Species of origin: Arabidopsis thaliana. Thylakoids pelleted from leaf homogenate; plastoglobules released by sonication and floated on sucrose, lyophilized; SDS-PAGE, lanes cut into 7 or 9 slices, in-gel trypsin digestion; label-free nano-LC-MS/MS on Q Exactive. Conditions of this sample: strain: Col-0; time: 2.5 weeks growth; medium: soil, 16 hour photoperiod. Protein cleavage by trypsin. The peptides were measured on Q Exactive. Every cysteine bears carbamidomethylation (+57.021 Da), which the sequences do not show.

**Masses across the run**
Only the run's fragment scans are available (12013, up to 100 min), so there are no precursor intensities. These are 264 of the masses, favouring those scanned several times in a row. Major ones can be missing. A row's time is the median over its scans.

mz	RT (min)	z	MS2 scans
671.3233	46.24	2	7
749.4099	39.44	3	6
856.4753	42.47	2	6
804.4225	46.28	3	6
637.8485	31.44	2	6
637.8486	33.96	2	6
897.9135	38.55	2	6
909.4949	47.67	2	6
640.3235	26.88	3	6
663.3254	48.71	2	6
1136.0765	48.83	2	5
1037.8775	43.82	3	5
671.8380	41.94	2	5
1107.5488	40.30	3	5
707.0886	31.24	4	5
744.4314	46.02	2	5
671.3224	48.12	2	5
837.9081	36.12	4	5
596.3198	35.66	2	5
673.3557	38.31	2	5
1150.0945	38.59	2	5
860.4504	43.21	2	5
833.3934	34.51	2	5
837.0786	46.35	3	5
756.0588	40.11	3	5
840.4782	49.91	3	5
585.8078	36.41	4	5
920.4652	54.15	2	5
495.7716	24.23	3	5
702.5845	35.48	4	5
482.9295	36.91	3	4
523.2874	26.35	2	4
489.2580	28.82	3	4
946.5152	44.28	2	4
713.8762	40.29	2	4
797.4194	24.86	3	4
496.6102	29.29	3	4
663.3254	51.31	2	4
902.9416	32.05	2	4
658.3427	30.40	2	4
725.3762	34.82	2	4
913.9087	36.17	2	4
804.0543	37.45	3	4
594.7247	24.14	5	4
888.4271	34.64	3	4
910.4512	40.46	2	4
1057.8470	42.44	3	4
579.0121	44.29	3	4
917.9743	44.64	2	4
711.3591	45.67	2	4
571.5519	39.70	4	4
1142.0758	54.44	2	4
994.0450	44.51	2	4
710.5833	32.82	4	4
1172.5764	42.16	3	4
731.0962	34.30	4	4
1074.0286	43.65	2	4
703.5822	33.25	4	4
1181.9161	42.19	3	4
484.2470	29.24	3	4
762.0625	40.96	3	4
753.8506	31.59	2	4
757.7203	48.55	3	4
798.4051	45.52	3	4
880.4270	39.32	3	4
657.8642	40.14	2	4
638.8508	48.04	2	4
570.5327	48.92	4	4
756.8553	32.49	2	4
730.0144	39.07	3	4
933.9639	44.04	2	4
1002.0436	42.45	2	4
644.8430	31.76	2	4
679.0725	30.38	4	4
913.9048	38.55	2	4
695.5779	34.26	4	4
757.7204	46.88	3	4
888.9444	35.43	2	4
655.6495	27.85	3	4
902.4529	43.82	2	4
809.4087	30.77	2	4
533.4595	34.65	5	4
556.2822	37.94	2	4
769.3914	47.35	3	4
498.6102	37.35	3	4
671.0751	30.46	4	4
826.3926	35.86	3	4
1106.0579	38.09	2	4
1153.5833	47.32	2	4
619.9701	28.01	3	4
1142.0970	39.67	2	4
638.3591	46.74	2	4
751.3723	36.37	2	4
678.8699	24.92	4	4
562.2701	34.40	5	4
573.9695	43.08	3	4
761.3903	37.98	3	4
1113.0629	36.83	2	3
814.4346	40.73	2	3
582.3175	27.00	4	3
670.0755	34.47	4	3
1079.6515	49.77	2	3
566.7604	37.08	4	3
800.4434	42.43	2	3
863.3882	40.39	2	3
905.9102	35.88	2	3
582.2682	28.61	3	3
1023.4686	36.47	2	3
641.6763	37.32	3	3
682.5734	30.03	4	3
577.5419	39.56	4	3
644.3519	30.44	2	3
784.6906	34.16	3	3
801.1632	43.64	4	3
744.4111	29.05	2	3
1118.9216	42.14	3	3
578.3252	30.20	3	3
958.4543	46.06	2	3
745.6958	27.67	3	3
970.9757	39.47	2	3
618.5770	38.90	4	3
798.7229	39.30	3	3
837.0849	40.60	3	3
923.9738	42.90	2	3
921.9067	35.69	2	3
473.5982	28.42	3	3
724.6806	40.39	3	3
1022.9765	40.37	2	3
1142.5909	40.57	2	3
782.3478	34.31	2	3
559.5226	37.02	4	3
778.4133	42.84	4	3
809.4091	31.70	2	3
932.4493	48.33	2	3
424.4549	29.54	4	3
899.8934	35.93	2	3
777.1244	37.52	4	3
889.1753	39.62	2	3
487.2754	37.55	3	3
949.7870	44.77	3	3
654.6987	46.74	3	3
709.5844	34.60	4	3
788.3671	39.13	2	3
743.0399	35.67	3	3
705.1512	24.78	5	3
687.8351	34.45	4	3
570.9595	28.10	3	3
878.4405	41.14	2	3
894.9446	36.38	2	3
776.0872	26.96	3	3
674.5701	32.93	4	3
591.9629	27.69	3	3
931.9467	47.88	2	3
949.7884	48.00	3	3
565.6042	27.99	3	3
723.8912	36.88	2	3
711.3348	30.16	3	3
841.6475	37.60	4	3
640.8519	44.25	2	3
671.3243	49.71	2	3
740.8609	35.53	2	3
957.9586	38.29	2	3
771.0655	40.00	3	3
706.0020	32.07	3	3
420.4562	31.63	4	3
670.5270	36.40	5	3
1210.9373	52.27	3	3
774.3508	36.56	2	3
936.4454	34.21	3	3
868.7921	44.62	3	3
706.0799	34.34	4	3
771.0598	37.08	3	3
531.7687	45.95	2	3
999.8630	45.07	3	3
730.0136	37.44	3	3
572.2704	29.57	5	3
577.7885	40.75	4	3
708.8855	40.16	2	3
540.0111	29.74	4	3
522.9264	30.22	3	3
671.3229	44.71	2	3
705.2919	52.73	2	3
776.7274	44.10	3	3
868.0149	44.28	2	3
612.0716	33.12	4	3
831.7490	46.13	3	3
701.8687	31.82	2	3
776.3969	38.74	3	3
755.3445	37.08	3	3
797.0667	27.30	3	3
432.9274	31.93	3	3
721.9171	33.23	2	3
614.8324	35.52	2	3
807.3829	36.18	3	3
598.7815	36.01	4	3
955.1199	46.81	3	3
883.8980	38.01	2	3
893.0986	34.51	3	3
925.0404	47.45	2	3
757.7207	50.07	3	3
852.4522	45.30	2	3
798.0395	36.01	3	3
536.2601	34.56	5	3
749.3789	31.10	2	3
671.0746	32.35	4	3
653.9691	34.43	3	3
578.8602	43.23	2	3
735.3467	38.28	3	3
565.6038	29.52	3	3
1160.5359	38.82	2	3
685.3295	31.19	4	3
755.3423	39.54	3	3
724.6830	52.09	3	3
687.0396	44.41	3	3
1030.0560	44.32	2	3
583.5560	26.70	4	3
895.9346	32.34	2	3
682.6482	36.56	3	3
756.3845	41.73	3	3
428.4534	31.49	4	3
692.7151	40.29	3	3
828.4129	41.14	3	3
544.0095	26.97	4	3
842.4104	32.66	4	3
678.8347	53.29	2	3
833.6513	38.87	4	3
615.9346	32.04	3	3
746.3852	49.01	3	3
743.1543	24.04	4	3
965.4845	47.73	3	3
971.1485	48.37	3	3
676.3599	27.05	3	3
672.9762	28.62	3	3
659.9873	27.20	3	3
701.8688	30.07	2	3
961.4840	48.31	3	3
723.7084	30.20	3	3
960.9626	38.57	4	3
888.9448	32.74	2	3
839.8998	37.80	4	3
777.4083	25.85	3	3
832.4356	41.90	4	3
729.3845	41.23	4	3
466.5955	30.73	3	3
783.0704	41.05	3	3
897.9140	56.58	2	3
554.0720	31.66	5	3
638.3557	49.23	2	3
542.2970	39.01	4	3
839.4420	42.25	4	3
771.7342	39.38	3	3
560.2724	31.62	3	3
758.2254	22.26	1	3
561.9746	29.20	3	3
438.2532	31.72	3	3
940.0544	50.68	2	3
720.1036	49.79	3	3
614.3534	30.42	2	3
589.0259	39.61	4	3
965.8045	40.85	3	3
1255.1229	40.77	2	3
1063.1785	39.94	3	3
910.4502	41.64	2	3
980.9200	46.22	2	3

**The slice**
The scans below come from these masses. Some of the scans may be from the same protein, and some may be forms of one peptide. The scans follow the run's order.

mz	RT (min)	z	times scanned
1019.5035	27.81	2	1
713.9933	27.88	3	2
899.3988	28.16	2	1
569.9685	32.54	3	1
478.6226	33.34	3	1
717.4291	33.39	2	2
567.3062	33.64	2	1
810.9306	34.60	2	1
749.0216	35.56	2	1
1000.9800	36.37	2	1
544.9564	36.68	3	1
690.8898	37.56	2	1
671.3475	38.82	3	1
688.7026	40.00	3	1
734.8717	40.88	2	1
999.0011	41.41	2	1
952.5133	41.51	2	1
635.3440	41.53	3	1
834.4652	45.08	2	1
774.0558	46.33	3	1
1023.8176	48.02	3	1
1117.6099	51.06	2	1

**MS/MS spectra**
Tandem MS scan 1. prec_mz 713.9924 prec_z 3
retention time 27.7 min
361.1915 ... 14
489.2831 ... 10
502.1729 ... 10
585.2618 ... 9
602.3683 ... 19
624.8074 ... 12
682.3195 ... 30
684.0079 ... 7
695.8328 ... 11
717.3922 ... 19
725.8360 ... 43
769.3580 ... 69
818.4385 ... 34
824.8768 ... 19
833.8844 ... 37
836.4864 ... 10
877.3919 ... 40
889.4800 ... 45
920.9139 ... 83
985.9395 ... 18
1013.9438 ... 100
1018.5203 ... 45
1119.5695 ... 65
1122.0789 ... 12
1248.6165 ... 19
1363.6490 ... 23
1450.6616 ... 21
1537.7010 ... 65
What each peak is:
489.2831  y4
602.3683  y5 +L
717.3922  y6 +D
818.4385  y7 +T
889.4800  y8 +A
1018.5203  y9 +E
1119.5695  y10 +T
1248.6165  y11 +E
624.8074  y11²⁺
1363.6490  y12 +D
682.3195  y12²⁺
1450.6616  y13 +S
725.8360  y13²⁺
1537.7010  y14 +S
769.3580  y14²⁺
833.8844  y15²⁺ +E
877.3919  y16²⁺ +S
920.9139  y17²⁺ +S
1013.9438  y19²⁺ +GE
824.8768  y15-H2O²⁺
585.2618  b6-H2O
Assignment: IGESSESSDETEATDLKDAR
How sure: 0.99
From: K(+) efflux antiporter 1, chloroplastic (KEA1, Q9ZTZ7)

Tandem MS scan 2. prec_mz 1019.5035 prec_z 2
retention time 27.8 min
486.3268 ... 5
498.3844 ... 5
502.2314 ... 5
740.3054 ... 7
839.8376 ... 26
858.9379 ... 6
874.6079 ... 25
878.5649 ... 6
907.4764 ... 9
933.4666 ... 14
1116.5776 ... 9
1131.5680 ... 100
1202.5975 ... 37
What each peak is:
933.4666  y9
1131.5680  y11 +PT
1202.5975  b13
Assignment: LSSSSSSSLAPTPPSSSTTTR
How sure: 0.60
From: E3 ubiquitin-protein ligase UPL3 (UPL3, Q6WWW4), if the peptide is right

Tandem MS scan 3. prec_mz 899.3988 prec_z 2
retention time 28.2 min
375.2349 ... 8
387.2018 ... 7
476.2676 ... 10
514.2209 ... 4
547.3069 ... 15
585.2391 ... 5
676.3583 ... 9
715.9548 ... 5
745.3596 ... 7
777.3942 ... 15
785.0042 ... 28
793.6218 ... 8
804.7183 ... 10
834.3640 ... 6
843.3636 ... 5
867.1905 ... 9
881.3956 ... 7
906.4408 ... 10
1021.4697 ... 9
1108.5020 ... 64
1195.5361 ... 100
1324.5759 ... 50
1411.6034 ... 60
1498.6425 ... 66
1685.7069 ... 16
Compared with scan 1, the neutral mass is about 342.17 Da lighter. Shifted by that mass: that scan's y7 to 476.2676 (y4 here), y8 to 547.3069 (y5 here), y9 to 676.3583 (y6 here), y10 to 777.3942 (y7 here), y11 to 906.4408 (y8 here).
What each peak is:
476.2676  y4
547.3069  y5 +A
676.3583  y6 +E
777.3942  y7 +T
906.4408  y8 +E
1021.4697  y9 +D
1108.5020  y10 +S
1195.5361  y11 +S
1324.5759  y12 +E
1411.6034  y13 +S
1498.6425  y14 +S
Assignment: IGESSESSDETEATDLK
How sure: 0.99
From: K(+) efflux antiporter 1, chloroplastic (KEA1, Q9ZTZ7)

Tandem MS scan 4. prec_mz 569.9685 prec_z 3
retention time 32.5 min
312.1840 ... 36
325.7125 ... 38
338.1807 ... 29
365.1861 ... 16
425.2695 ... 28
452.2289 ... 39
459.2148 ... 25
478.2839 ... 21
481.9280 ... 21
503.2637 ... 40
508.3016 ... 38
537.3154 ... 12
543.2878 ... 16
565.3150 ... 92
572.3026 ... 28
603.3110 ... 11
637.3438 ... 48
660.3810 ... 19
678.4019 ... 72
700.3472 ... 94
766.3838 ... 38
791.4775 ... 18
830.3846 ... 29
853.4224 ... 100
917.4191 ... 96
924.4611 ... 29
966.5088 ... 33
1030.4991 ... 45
What each peak is:
312.1840  y2 +HR
425.2695  y3 +I
572.3026  y4 +M[+15.9949]
830.3846  y6 +EE
917.4191  y7 +S
459.2148  y7²⁺
1030.4991  y8 +L
503.2637  y12³⁺
338.1807  b3 +SLH
452.2289  b4 +N
565.3150  b5 +L
678.4019  b6 +L
791.4775  b7 +L
508.3016  y4-CH4SO
637.3438  y5-CH4SO
853.4224  y7-CH4SO
966.5088  y8-CH4SO
660.3810  b6-H2O
537.3154  a5
478.2839  int. LHNL
Assignment: SLHNLLLSEEM[+15.9949]IHR
How sure: 0.99
From: Protein Ycf2 (ycf2-A, P56786)

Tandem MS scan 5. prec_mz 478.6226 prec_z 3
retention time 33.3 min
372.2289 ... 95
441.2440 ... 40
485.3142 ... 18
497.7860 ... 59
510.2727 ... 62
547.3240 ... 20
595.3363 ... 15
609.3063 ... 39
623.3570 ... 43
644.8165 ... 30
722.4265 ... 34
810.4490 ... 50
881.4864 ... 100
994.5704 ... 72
What each peak is:
372.2289  y3 +PQK
485.3142  y4 +I
810.4490  y7 +STH
881.4864  y8 +A
441.2440  y8²⁺
994.5704  y9 +I
497.7860  y9²⁺
547.3240  y10²⁺ +V
Assignment: NILVIASTHIPQK
How sure: 0.99
From: Protein Ycf2 (ycf2-A, P56786)

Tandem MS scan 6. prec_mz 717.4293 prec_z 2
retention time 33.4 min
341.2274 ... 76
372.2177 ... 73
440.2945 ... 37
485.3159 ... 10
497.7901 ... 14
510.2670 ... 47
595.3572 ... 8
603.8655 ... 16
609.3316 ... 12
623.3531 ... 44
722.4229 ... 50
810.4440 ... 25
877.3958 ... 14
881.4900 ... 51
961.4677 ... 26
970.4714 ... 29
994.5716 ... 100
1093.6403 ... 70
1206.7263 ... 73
The same neutral mass as scan 5, in a different charge state and at about the same time. Shared peaks include scan 5's y4, y7, y8, y9 and y9²⁺.
What each peak is:
485.3159  y4
810.4440  y7 +STH
881.4900  y8 +A
994.5716  y9 +I
497.7901  y9²⁺
1093.6403  y10 +V
1206.7263  y11 +L
603.8655  y11²⁺
440.2945  b4
595.3572  y11-NH3²⁺
Assignment: NILVIASTHIPQK
How sure: 0.99
From: Protein Ycf2 (ycf2-A, P56786)

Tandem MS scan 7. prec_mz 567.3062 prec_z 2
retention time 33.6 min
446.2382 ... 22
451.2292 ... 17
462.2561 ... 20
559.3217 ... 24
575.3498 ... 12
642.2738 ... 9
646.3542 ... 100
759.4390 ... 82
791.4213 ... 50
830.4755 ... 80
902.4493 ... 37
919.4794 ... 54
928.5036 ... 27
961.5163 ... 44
What each peak is:
446.2382  y4
559.3217  y5 +L
646.3542  y6 +S
759.4390  y7 +L
830.4755  y8 +A
961.5163  y9 +M
Assignment: ATMALSLAEAR
How sure: 0.99
From: K(+) efflux antiporter 1, chloroplastic (KEA1, Q9ZTZ7) (or a close relative)

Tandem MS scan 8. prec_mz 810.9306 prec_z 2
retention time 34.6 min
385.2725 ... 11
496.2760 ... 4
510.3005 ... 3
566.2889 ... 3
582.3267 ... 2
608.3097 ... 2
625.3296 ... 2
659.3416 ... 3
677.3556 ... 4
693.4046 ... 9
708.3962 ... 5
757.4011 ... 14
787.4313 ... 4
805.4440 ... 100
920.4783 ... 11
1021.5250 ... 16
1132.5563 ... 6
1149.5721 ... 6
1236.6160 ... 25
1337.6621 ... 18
What each peak is:
510.3005  y4
708.3962  y6 +PT
805.4440  y7 +P
920.4783  y8 +D
1021.5250  y9 +T
1149.5721  y10 +Q
1236.6160  y11 +S
1337.6621  y12 +T
787.4313  y7-H2O
1132.5563  y10-NH3
566.2889  y10-H2O²⁺
582.3267  b6-H2O
496.2760  int. PPTSI
659.3416  int. PPTSIY
Assignment: GLLTSQTDPPTSIYK
How sure: 0.99
From: Protein Ycf2 (ycf2-A, P56786)

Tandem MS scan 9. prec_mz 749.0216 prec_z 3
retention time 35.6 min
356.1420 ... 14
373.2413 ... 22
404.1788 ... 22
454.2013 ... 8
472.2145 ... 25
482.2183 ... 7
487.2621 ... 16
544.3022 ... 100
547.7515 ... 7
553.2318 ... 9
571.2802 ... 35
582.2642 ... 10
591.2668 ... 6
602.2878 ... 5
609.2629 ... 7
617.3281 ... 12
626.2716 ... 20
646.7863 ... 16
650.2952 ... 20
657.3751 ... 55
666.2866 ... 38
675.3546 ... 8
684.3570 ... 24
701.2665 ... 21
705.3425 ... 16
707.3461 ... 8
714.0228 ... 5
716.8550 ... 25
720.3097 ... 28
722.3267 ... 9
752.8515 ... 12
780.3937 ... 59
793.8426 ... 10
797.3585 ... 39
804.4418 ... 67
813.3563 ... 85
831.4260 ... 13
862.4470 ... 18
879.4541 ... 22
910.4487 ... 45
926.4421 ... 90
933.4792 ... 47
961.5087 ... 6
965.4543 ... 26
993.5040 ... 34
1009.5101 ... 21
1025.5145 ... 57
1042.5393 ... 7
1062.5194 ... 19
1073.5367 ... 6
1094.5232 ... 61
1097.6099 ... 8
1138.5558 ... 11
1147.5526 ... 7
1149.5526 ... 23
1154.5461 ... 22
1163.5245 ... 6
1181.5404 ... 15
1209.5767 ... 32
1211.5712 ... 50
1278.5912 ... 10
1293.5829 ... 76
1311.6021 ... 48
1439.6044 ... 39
What each peak is:
487.2621  y4
657.3751  y6 +LG
804.4418  y7 +F
933.4792  y8 +E
1062.5194  y9 +E
1149.5526  y10 +S
1278.5912  y11 +E
752.8515  y13²⁺ +PE
626.2716  b5
965.4543  b8 +LPE
547.7515  b9²⁺ +E
1181.5404  b10 +S
591.2668  b10²⁺
1439.6044  b12 +EE
720.3097  b12²⁺
793.8426  b13²⁺ +F
675.3546  b6-CH4SO
722.3267  b6-NH3
1163.5245  b10-H2O
582.2642  b10-H2O²⁺
646.7863  b11-H2O²⁺
701.2665  int. PEESEE
Assignment: M[+15.9949]NNHLLPEESEEFLGNPTR as its M+2 isotope
How sure: 0.80
Close rivals: MNNH[+15.9949]LLPEESEEFLGNPTR as its M+2 isotope (0.15)
From: Protein Ycf2 (ycf2-A, P56786)

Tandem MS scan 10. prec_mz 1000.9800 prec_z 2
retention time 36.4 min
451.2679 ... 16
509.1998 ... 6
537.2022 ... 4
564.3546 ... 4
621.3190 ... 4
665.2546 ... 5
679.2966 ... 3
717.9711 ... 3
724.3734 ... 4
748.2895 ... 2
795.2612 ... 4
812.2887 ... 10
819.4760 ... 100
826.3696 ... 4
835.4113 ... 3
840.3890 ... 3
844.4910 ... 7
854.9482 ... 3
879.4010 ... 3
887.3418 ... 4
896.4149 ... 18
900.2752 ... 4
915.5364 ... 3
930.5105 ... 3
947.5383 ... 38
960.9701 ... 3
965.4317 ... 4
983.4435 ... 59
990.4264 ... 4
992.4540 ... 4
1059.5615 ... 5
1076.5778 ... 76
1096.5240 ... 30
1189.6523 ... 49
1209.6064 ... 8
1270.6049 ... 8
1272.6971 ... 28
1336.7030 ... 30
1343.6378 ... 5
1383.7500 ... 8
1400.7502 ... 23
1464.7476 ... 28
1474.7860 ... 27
What each peak is:
451.2679  y3 +YLR
564.3546  y4 +I
819.4760  y7 +PGT
947.5383  y8 +Q
1076.5778  y9 +E
1189.6523  y10 +I
1336.7030  y11 +M[+15.9949]
1464.7476  y12 +Q
537.2022  b5
665.2546  b6 +Q
812.2887  b7 +M[+15.9949]
930.5105  y8-NH3
1059.5615  y9-NH3
1272.6971  y11-CH4SO
1400.7502  y12-CH4SO
724.3734  y12-NH3²⁺
748.2895  b7-CH4SO
795.2612  b7-NH3
990.4264  b9-CH4SO
509.1998  a5
992.4540  precursor-NH3²⁺
Assignment: NDSGYQM[+15.9949]IEQPGTIYLR
How sure: 0.99
From: Protein Ycf2 (ycf2-A, P56786)

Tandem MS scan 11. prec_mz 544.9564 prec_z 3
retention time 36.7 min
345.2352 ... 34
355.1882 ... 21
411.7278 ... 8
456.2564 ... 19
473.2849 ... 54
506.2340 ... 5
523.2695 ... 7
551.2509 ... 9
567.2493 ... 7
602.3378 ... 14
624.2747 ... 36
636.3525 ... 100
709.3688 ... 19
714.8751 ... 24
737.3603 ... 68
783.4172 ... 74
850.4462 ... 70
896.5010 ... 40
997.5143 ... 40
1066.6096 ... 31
What each peak is:
473.2849  y4
636.3525  y5 +Y
783.4172  y6 +F
896.5010  y7 +L
1066.6096  y9 +GI
602.3378  y10²⁺ +H
567.2493  b5
624.2747  b6 +G
737.3603  b7 +I
850.4462  b8 +L
997.5143  b9 +F
456.2564  y4-NH3
714.8751  y12-H2O²⁺
709.3688  a7
Assignment: SVQDHGILFYQIGR
How sure: 0.99
From: Protein Ycf2 (ycf2-A, P56786)

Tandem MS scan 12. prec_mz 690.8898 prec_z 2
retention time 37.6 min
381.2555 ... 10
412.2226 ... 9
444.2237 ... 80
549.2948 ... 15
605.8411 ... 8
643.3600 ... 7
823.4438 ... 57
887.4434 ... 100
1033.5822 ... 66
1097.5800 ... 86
What each peak is:
643.3600  y6
887.4434  y8 +PM[+15.9949]
444.2237  y8²⁺
1097.5800  y10 +PI
549.2948  y10²⁺
605.8411  y11²⁺ +L
381.2555  b4
823.4438  y8-CH4SO
1033.5822  y10-CH4SO
Assignment: GLLPIPM[+15.9949]NSIGPR
How sure: 0.90
From: Protein Ycf2 (ycf2-A, P56786)

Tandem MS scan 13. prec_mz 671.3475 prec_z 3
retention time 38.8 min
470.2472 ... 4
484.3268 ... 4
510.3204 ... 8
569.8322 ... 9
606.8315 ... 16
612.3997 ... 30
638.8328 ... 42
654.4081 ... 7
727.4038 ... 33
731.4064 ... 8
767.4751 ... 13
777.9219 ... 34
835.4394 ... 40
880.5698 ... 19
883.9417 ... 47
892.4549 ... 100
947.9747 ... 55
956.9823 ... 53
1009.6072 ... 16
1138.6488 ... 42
What each peak is:
767.4751  y6
880.5698  y7 +L
1009.6072  y8 +E
1138.6488  y9 +E
569.8322  y9²⁺
727.4038  y12²⁺ +DSL
777.9219  y13²⁺ +T
835.4394  y14²⁺ +D
892.4549  y15²⁺ +N
956.9823  y16²⁺ +E
883.9417  y15-NH3²⁺
947.9747  y16-H2O²⁺
Assignment: VENDTDSLEELKELLHK
How sure: 0.99
From: K(+) efflux antiporter 1, chloroplastic (KEA1, Q9ZTZ7)

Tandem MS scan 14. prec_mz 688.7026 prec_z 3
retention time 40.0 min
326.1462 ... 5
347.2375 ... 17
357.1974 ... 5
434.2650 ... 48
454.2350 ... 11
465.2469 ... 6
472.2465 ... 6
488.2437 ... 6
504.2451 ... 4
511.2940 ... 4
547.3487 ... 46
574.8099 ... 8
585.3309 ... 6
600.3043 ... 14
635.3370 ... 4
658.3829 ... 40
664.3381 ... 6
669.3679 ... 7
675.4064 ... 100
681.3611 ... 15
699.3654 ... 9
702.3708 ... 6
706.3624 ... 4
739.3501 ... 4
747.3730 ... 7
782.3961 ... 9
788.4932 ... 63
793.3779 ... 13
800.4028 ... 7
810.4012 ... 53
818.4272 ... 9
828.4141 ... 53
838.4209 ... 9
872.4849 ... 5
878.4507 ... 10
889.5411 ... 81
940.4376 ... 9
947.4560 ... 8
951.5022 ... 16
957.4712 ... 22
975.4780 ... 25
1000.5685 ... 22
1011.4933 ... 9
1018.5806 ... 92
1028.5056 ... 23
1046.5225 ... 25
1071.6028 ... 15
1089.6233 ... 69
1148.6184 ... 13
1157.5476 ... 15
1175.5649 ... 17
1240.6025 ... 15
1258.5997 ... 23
What each peak is:
434.2650  y4
547.3487  y5 +I
675.4064  y6 +Q
788.4932  y7 +I
889.5411  y8 +T
1018.5806  y9 +E
1089.6233  y10 +A
472.2465  b4
585.3309  b5 +L
699.3654  b6 +N
828.4141  b7 +E
975.4780  b8 +F
488.2437  b8²⁺
1046.5225  b9 +A
1175.5649  b10 +E
658.3829  y6-NH3
1000.5685  y9-H2O
1071.6028  y10-H2O
454.2350  b4-H2O
681.3611  b6-H2O
810.4012  b7-H2O
957.4712  b8-H2O
1028.5056  b9-H2O
1157.5476  b10-H2O
1258.5997  b11-H2O
504.2451  int. LNEF
Assignment: EVDKLNEFAETIQISSLK
How sure: 0.99
From: K(+) efflux antiporter 1, chloroplastic (KEA1, Q9ZTZ7)

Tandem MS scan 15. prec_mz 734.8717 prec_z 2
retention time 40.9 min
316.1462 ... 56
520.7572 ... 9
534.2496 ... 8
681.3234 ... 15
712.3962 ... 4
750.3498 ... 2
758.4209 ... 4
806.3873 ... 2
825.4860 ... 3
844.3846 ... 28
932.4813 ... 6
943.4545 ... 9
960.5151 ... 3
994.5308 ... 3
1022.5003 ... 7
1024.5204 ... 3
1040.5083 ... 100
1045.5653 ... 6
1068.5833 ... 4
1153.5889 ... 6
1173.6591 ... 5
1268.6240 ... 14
What each peak is:
534.2496  y6
681.3234  y7 +F
844.3846  y8 +Y
943.4545  y9 +V
1040.5083  y10 +P
520.7572  y10²⁺
1153.5889  y11 +L
1268.6240  y12 +D
316.1462  b3 +SLD
1022.5003  y10-H2O
Assignment: SLDLPVYFGDAGSK
How sure: 0.99
From: K(+) efflux antiporter 1, chloroplastic (KEA1, Q9ZTZ7)

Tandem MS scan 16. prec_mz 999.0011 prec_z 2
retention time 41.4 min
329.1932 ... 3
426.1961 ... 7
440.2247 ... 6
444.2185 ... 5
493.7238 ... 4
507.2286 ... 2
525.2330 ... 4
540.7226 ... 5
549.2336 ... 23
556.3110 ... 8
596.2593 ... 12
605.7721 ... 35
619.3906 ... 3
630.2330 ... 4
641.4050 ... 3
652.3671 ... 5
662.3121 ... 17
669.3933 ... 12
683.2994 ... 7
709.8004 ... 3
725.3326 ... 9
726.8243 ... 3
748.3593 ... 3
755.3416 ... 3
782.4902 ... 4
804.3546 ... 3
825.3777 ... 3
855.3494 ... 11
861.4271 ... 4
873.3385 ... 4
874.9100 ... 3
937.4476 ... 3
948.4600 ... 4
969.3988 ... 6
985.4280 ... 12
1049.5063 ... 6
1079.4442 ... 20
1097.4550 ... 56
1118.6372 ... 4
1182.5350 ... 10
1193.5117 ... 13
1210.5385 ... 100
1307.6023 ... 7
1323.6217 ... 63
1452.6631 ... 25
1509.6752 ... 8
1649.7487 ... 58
What each peak is:
525.2330  b5
596.2593  b6 +A
683.2994  b7 +S
855.3494  b9 +GD
969.3988  b10 +N
1097.4550  b11 +Q
1210.5385  b12 +I
1323.6217  b13 +I
1452.6631  b14 +E
1509.6752  b15 +G
507.2286  b5-H2O
1079.4442  b11-H2O
1193.5117  b12-NH3
1649.7487  b17-H2O
1182.5350  a12
Assignment: PQPSDASGDNQIIEGGTVVI
How sure: 0.99
From: K(+) efflux antiporter 1, chloroplastic (KEA1, Q9ZTZ7)

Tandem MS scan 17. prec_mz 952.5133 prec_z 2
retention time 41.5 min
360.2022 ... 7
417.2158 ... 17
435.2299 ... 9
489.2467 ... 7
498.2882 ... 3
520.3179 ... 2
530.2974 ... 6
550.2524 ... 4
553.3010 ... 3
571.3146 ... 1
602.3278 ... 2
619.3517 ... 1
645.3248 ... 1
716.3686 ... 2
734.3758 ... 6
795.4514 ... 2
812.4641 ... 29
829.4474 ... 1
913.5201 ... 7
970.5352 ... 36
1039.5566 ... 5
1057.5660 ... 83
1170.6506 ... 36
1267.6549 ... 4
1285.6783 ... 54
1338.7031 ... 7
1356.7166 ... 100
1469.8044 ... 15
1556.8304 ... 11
What each peak is:
360.2022  y3 +GQR
489.2467  y4 +E
602.3278  y5 +I
812.4641  y7 +PL
913.5201  y8 +T
970.5352  y9 +G
1057.5660  y10 +S
1170.6506  y11 +I
1285.6783  y12 +D
1356.7166  y13 +A
1469.8044  y14 +I
1556.8304  y15 +S
435.2299  b4
619.3517  b6 +IA
734.3758  b7 +D
1039.5566  y10-H2O
1267.6549  y12-H2O
1338.7031  y13-H2O
417.2158  b4-H2O
530.2974  b5-H2O
716.3686  b7-H2O
829.4474  b8-H2O
Assignment: AIYSIADISGTPLIEGQR
How sure: 0.99
From: Protein Ycf2 (ycf2-A, P56786)

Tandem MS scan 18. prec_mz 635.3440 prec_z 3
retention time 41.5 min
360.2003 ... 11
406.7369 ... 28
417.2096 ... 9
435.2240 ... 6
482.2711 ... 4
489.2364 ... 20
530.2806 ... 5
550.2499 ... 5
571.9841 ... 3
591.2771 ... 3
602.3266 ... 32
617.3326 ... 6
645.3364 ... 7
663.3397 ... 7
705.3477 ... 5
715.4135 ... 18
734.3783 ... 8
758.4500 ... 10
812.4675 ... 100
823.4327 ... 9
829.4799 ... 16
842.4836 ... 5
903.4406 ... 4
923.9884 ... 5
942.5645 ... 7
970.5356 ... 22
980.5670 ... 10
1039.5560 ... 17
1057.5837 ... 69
The same neutral mass as scan 17, in a different charge state and at about the same time. Shared peaks include that scan's b4, b7, y3, y4, y5, y7, y9 and y10.
What each peak is:
360.2003  y3 +GQR
489.2364  y4 +E
602.3266  y5 +I
715.4135  y6 +L
812.4675  y7 +P
406.7369  y7²⁺
970.5356  y9 +GT
1057.5837  y10 +S
435.2240  b4
734.3783  b7 +IAD
1039.5560  y10-H2O
417.2096  b4-H2O
Assignment: AIYSIADISGTPLIEGQR
How sure: 0.99
From: Protein Ycf2 (ycf2-A, P56786)

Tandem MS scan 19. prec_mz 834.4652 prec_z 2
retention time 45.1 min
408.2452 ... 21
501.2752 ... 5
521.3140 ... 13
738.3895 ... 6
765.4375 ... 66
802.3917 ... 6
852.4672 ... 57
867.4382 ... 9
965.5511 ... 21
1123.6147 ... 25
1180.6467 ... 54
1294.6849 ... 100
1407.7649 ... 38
What each peak is:
521.3140  y4
765.4375  y6 +PF
852.4672  y7 +S
965.5511  y8 +I
1123.6147  y10 +GT
1180.6467  y11 +G
1294.6849  y12 +N
1407.7649  b13
Assignment: FLINGGTISPFLFNK
How sure: 0.99
From: Protein Ycf2 (ycf2-A, P56786)

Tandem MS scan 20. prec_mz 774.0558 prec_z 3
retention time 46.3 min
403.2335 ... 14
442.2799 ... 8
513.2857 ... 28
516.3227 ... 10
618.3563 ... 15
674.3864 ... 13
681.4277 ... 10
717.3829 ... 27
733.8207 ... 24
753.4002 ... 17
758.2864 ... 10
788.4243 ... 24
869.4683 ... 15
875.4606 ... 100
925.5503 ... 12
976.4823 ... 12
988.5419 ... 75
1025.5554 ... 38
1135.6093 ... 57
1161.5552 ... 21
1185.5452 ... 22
What each peak is:
403.2335  y3 +LDR
516.3227  y4 +L
674.3864  y6 +GT
788.4243  y7 +N
875.4606  y8 +S
988.5419  y9 +I
1135.6093  y10 +F
758.2864  b6
1185.5452  b10
Assignment: SESYQYLSNLFISNGTLLDR
How sure: 0.90
From: Protein Ycf2 (ycf2-A, P56786)

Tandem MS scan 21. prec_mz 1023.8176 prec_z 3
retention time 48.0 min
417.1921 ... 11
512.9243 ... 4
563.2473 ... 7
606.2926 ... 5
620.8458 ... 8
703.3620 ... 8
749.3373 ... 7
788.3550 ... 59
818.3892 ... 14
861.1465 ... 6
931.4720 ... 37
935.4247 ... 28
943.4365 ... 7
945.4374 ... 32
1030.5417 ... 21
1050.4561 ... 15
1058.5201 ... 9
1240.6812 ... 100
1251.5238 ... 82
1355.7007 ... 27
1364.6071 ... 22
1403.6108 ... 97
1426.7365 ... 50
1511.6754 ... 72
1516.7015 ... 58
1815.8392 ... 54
What each peak is:
563.2473  y5
788.3550  y7 +PQ
935.4247  y8 +F
1050.4561  y9 +D
1251.5238  y11 +SN
1364.6071  y12 +I
1511.6754  y13 +F
Assignment: DTISPSSIESQVSNIFISNDFPQSGDER
How sure: 0.90
From: Protein Ycf2 (ycf2-A, P56786)

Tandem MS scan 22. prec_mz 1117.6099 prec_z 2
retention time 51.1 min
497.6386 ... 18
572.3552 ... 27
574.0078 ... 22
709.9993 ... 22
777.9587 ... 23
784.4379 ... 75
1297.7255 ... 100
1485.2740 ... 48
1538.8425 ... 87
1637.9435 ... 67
What each peak is:
572.3552  y5
784.4379  y7 +PD
1297.7255  y12
1538.8425  y14 +QI
1637.9435  y15 +V
Assignment: DGDLPVVQITAELVPDIVGQR
How sure: 0.90
From: K(+) efflux antiporter 1, chloroplastic (KEA1, Q9ZTZ7)

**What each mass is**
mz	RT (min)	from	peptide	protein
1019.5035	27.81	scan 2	LSSSSSSSLAPTPPSSSTTTR (uncertain)	UPL3, if the peptide is right
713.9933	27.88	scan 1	IGESSESSDETEATDLKDAR	KEA1
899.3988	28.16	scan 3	IGESSESSDETEATDLK	KEA1
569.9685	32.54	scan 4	SLHNLLLSEEM[+15.9949]IHR	ycf2-A
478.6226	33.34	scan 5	NILVIASTHIPQK	ycf2-A
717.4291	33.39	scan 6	NILVIASTHIPQK	ycf2-A
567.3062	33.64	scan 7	ATMALSLAEAR	KEA1 (or a close relative)
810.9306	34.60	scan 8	GLLTSQTDPPTSIYK	ycf2-A
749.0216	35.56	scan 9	M[+15.9949]NNHLLPEESEEFLGNPTR as its M+2 isotope (site uncertain)	ycf2-A
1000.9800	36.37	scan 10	NDSGYQM[+15.9949]IEQPGTIYLR	ycf2-A
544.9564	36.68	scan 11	SVQDHGILFYQIGR	ycf2-A
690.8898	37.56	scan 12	GLLPIPM[+15.9949]NSIGPR	ycf2-A
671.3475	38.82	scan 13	VENDTDSLEELKELLHK	KEA1
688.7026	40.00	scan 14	EVDKLNEFAETIQISSLK	KEA1
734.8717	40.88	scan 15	SLDLPVYFGDAGSK	KEA1
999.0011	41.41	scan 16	PQPSDASGDNQIIEGGTVVI	KEA1
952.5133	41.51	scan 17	AIYSIADISGTPLIEGQR	ycf2-A
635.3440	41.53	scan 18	AIYSIADISGTPLIEGQR	ycf2-A
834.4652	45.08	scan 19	FLINGGTISPFLFNK	ycf2-A
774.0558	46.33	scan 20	SESYQYLSNLFISNGTLLDR	ycf2-A
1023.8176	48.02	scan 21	DTISPSSIESQVSNIFISNDFPQSGDER	ycf2-A
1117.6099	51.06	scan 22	DGDLPVVQITAELVPDIVGQR	KEA1

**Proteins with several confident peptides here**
- Scans 1, 3, 7, 13, 14, 15, 16 and 22: 8 peptides of K(+) efflux antiporter 1, chloroplastic (KEA1, Q9ZTZ7). These scans cover residues 114-150, 214-224, 294-311, 395-415, 1036-1049 and 1174-1193 of its 1193 residues. 1 of the peptides could also come from a close relative.
- Scans 4, 5, 6, 8, 9, 10, 11, 12, 17, 18, 19, 20 and 21: 11 peptides of Protein Ycf2 (ycf2-A, P56786). These scans cover residues 107-119, 473-491, 960-974, 1097-1124, 1144-1161, 1318-1331, 1562-1578, 1785-1797, 1900-1913, 2201-2215 and 2254-2273 of its 2294 residues.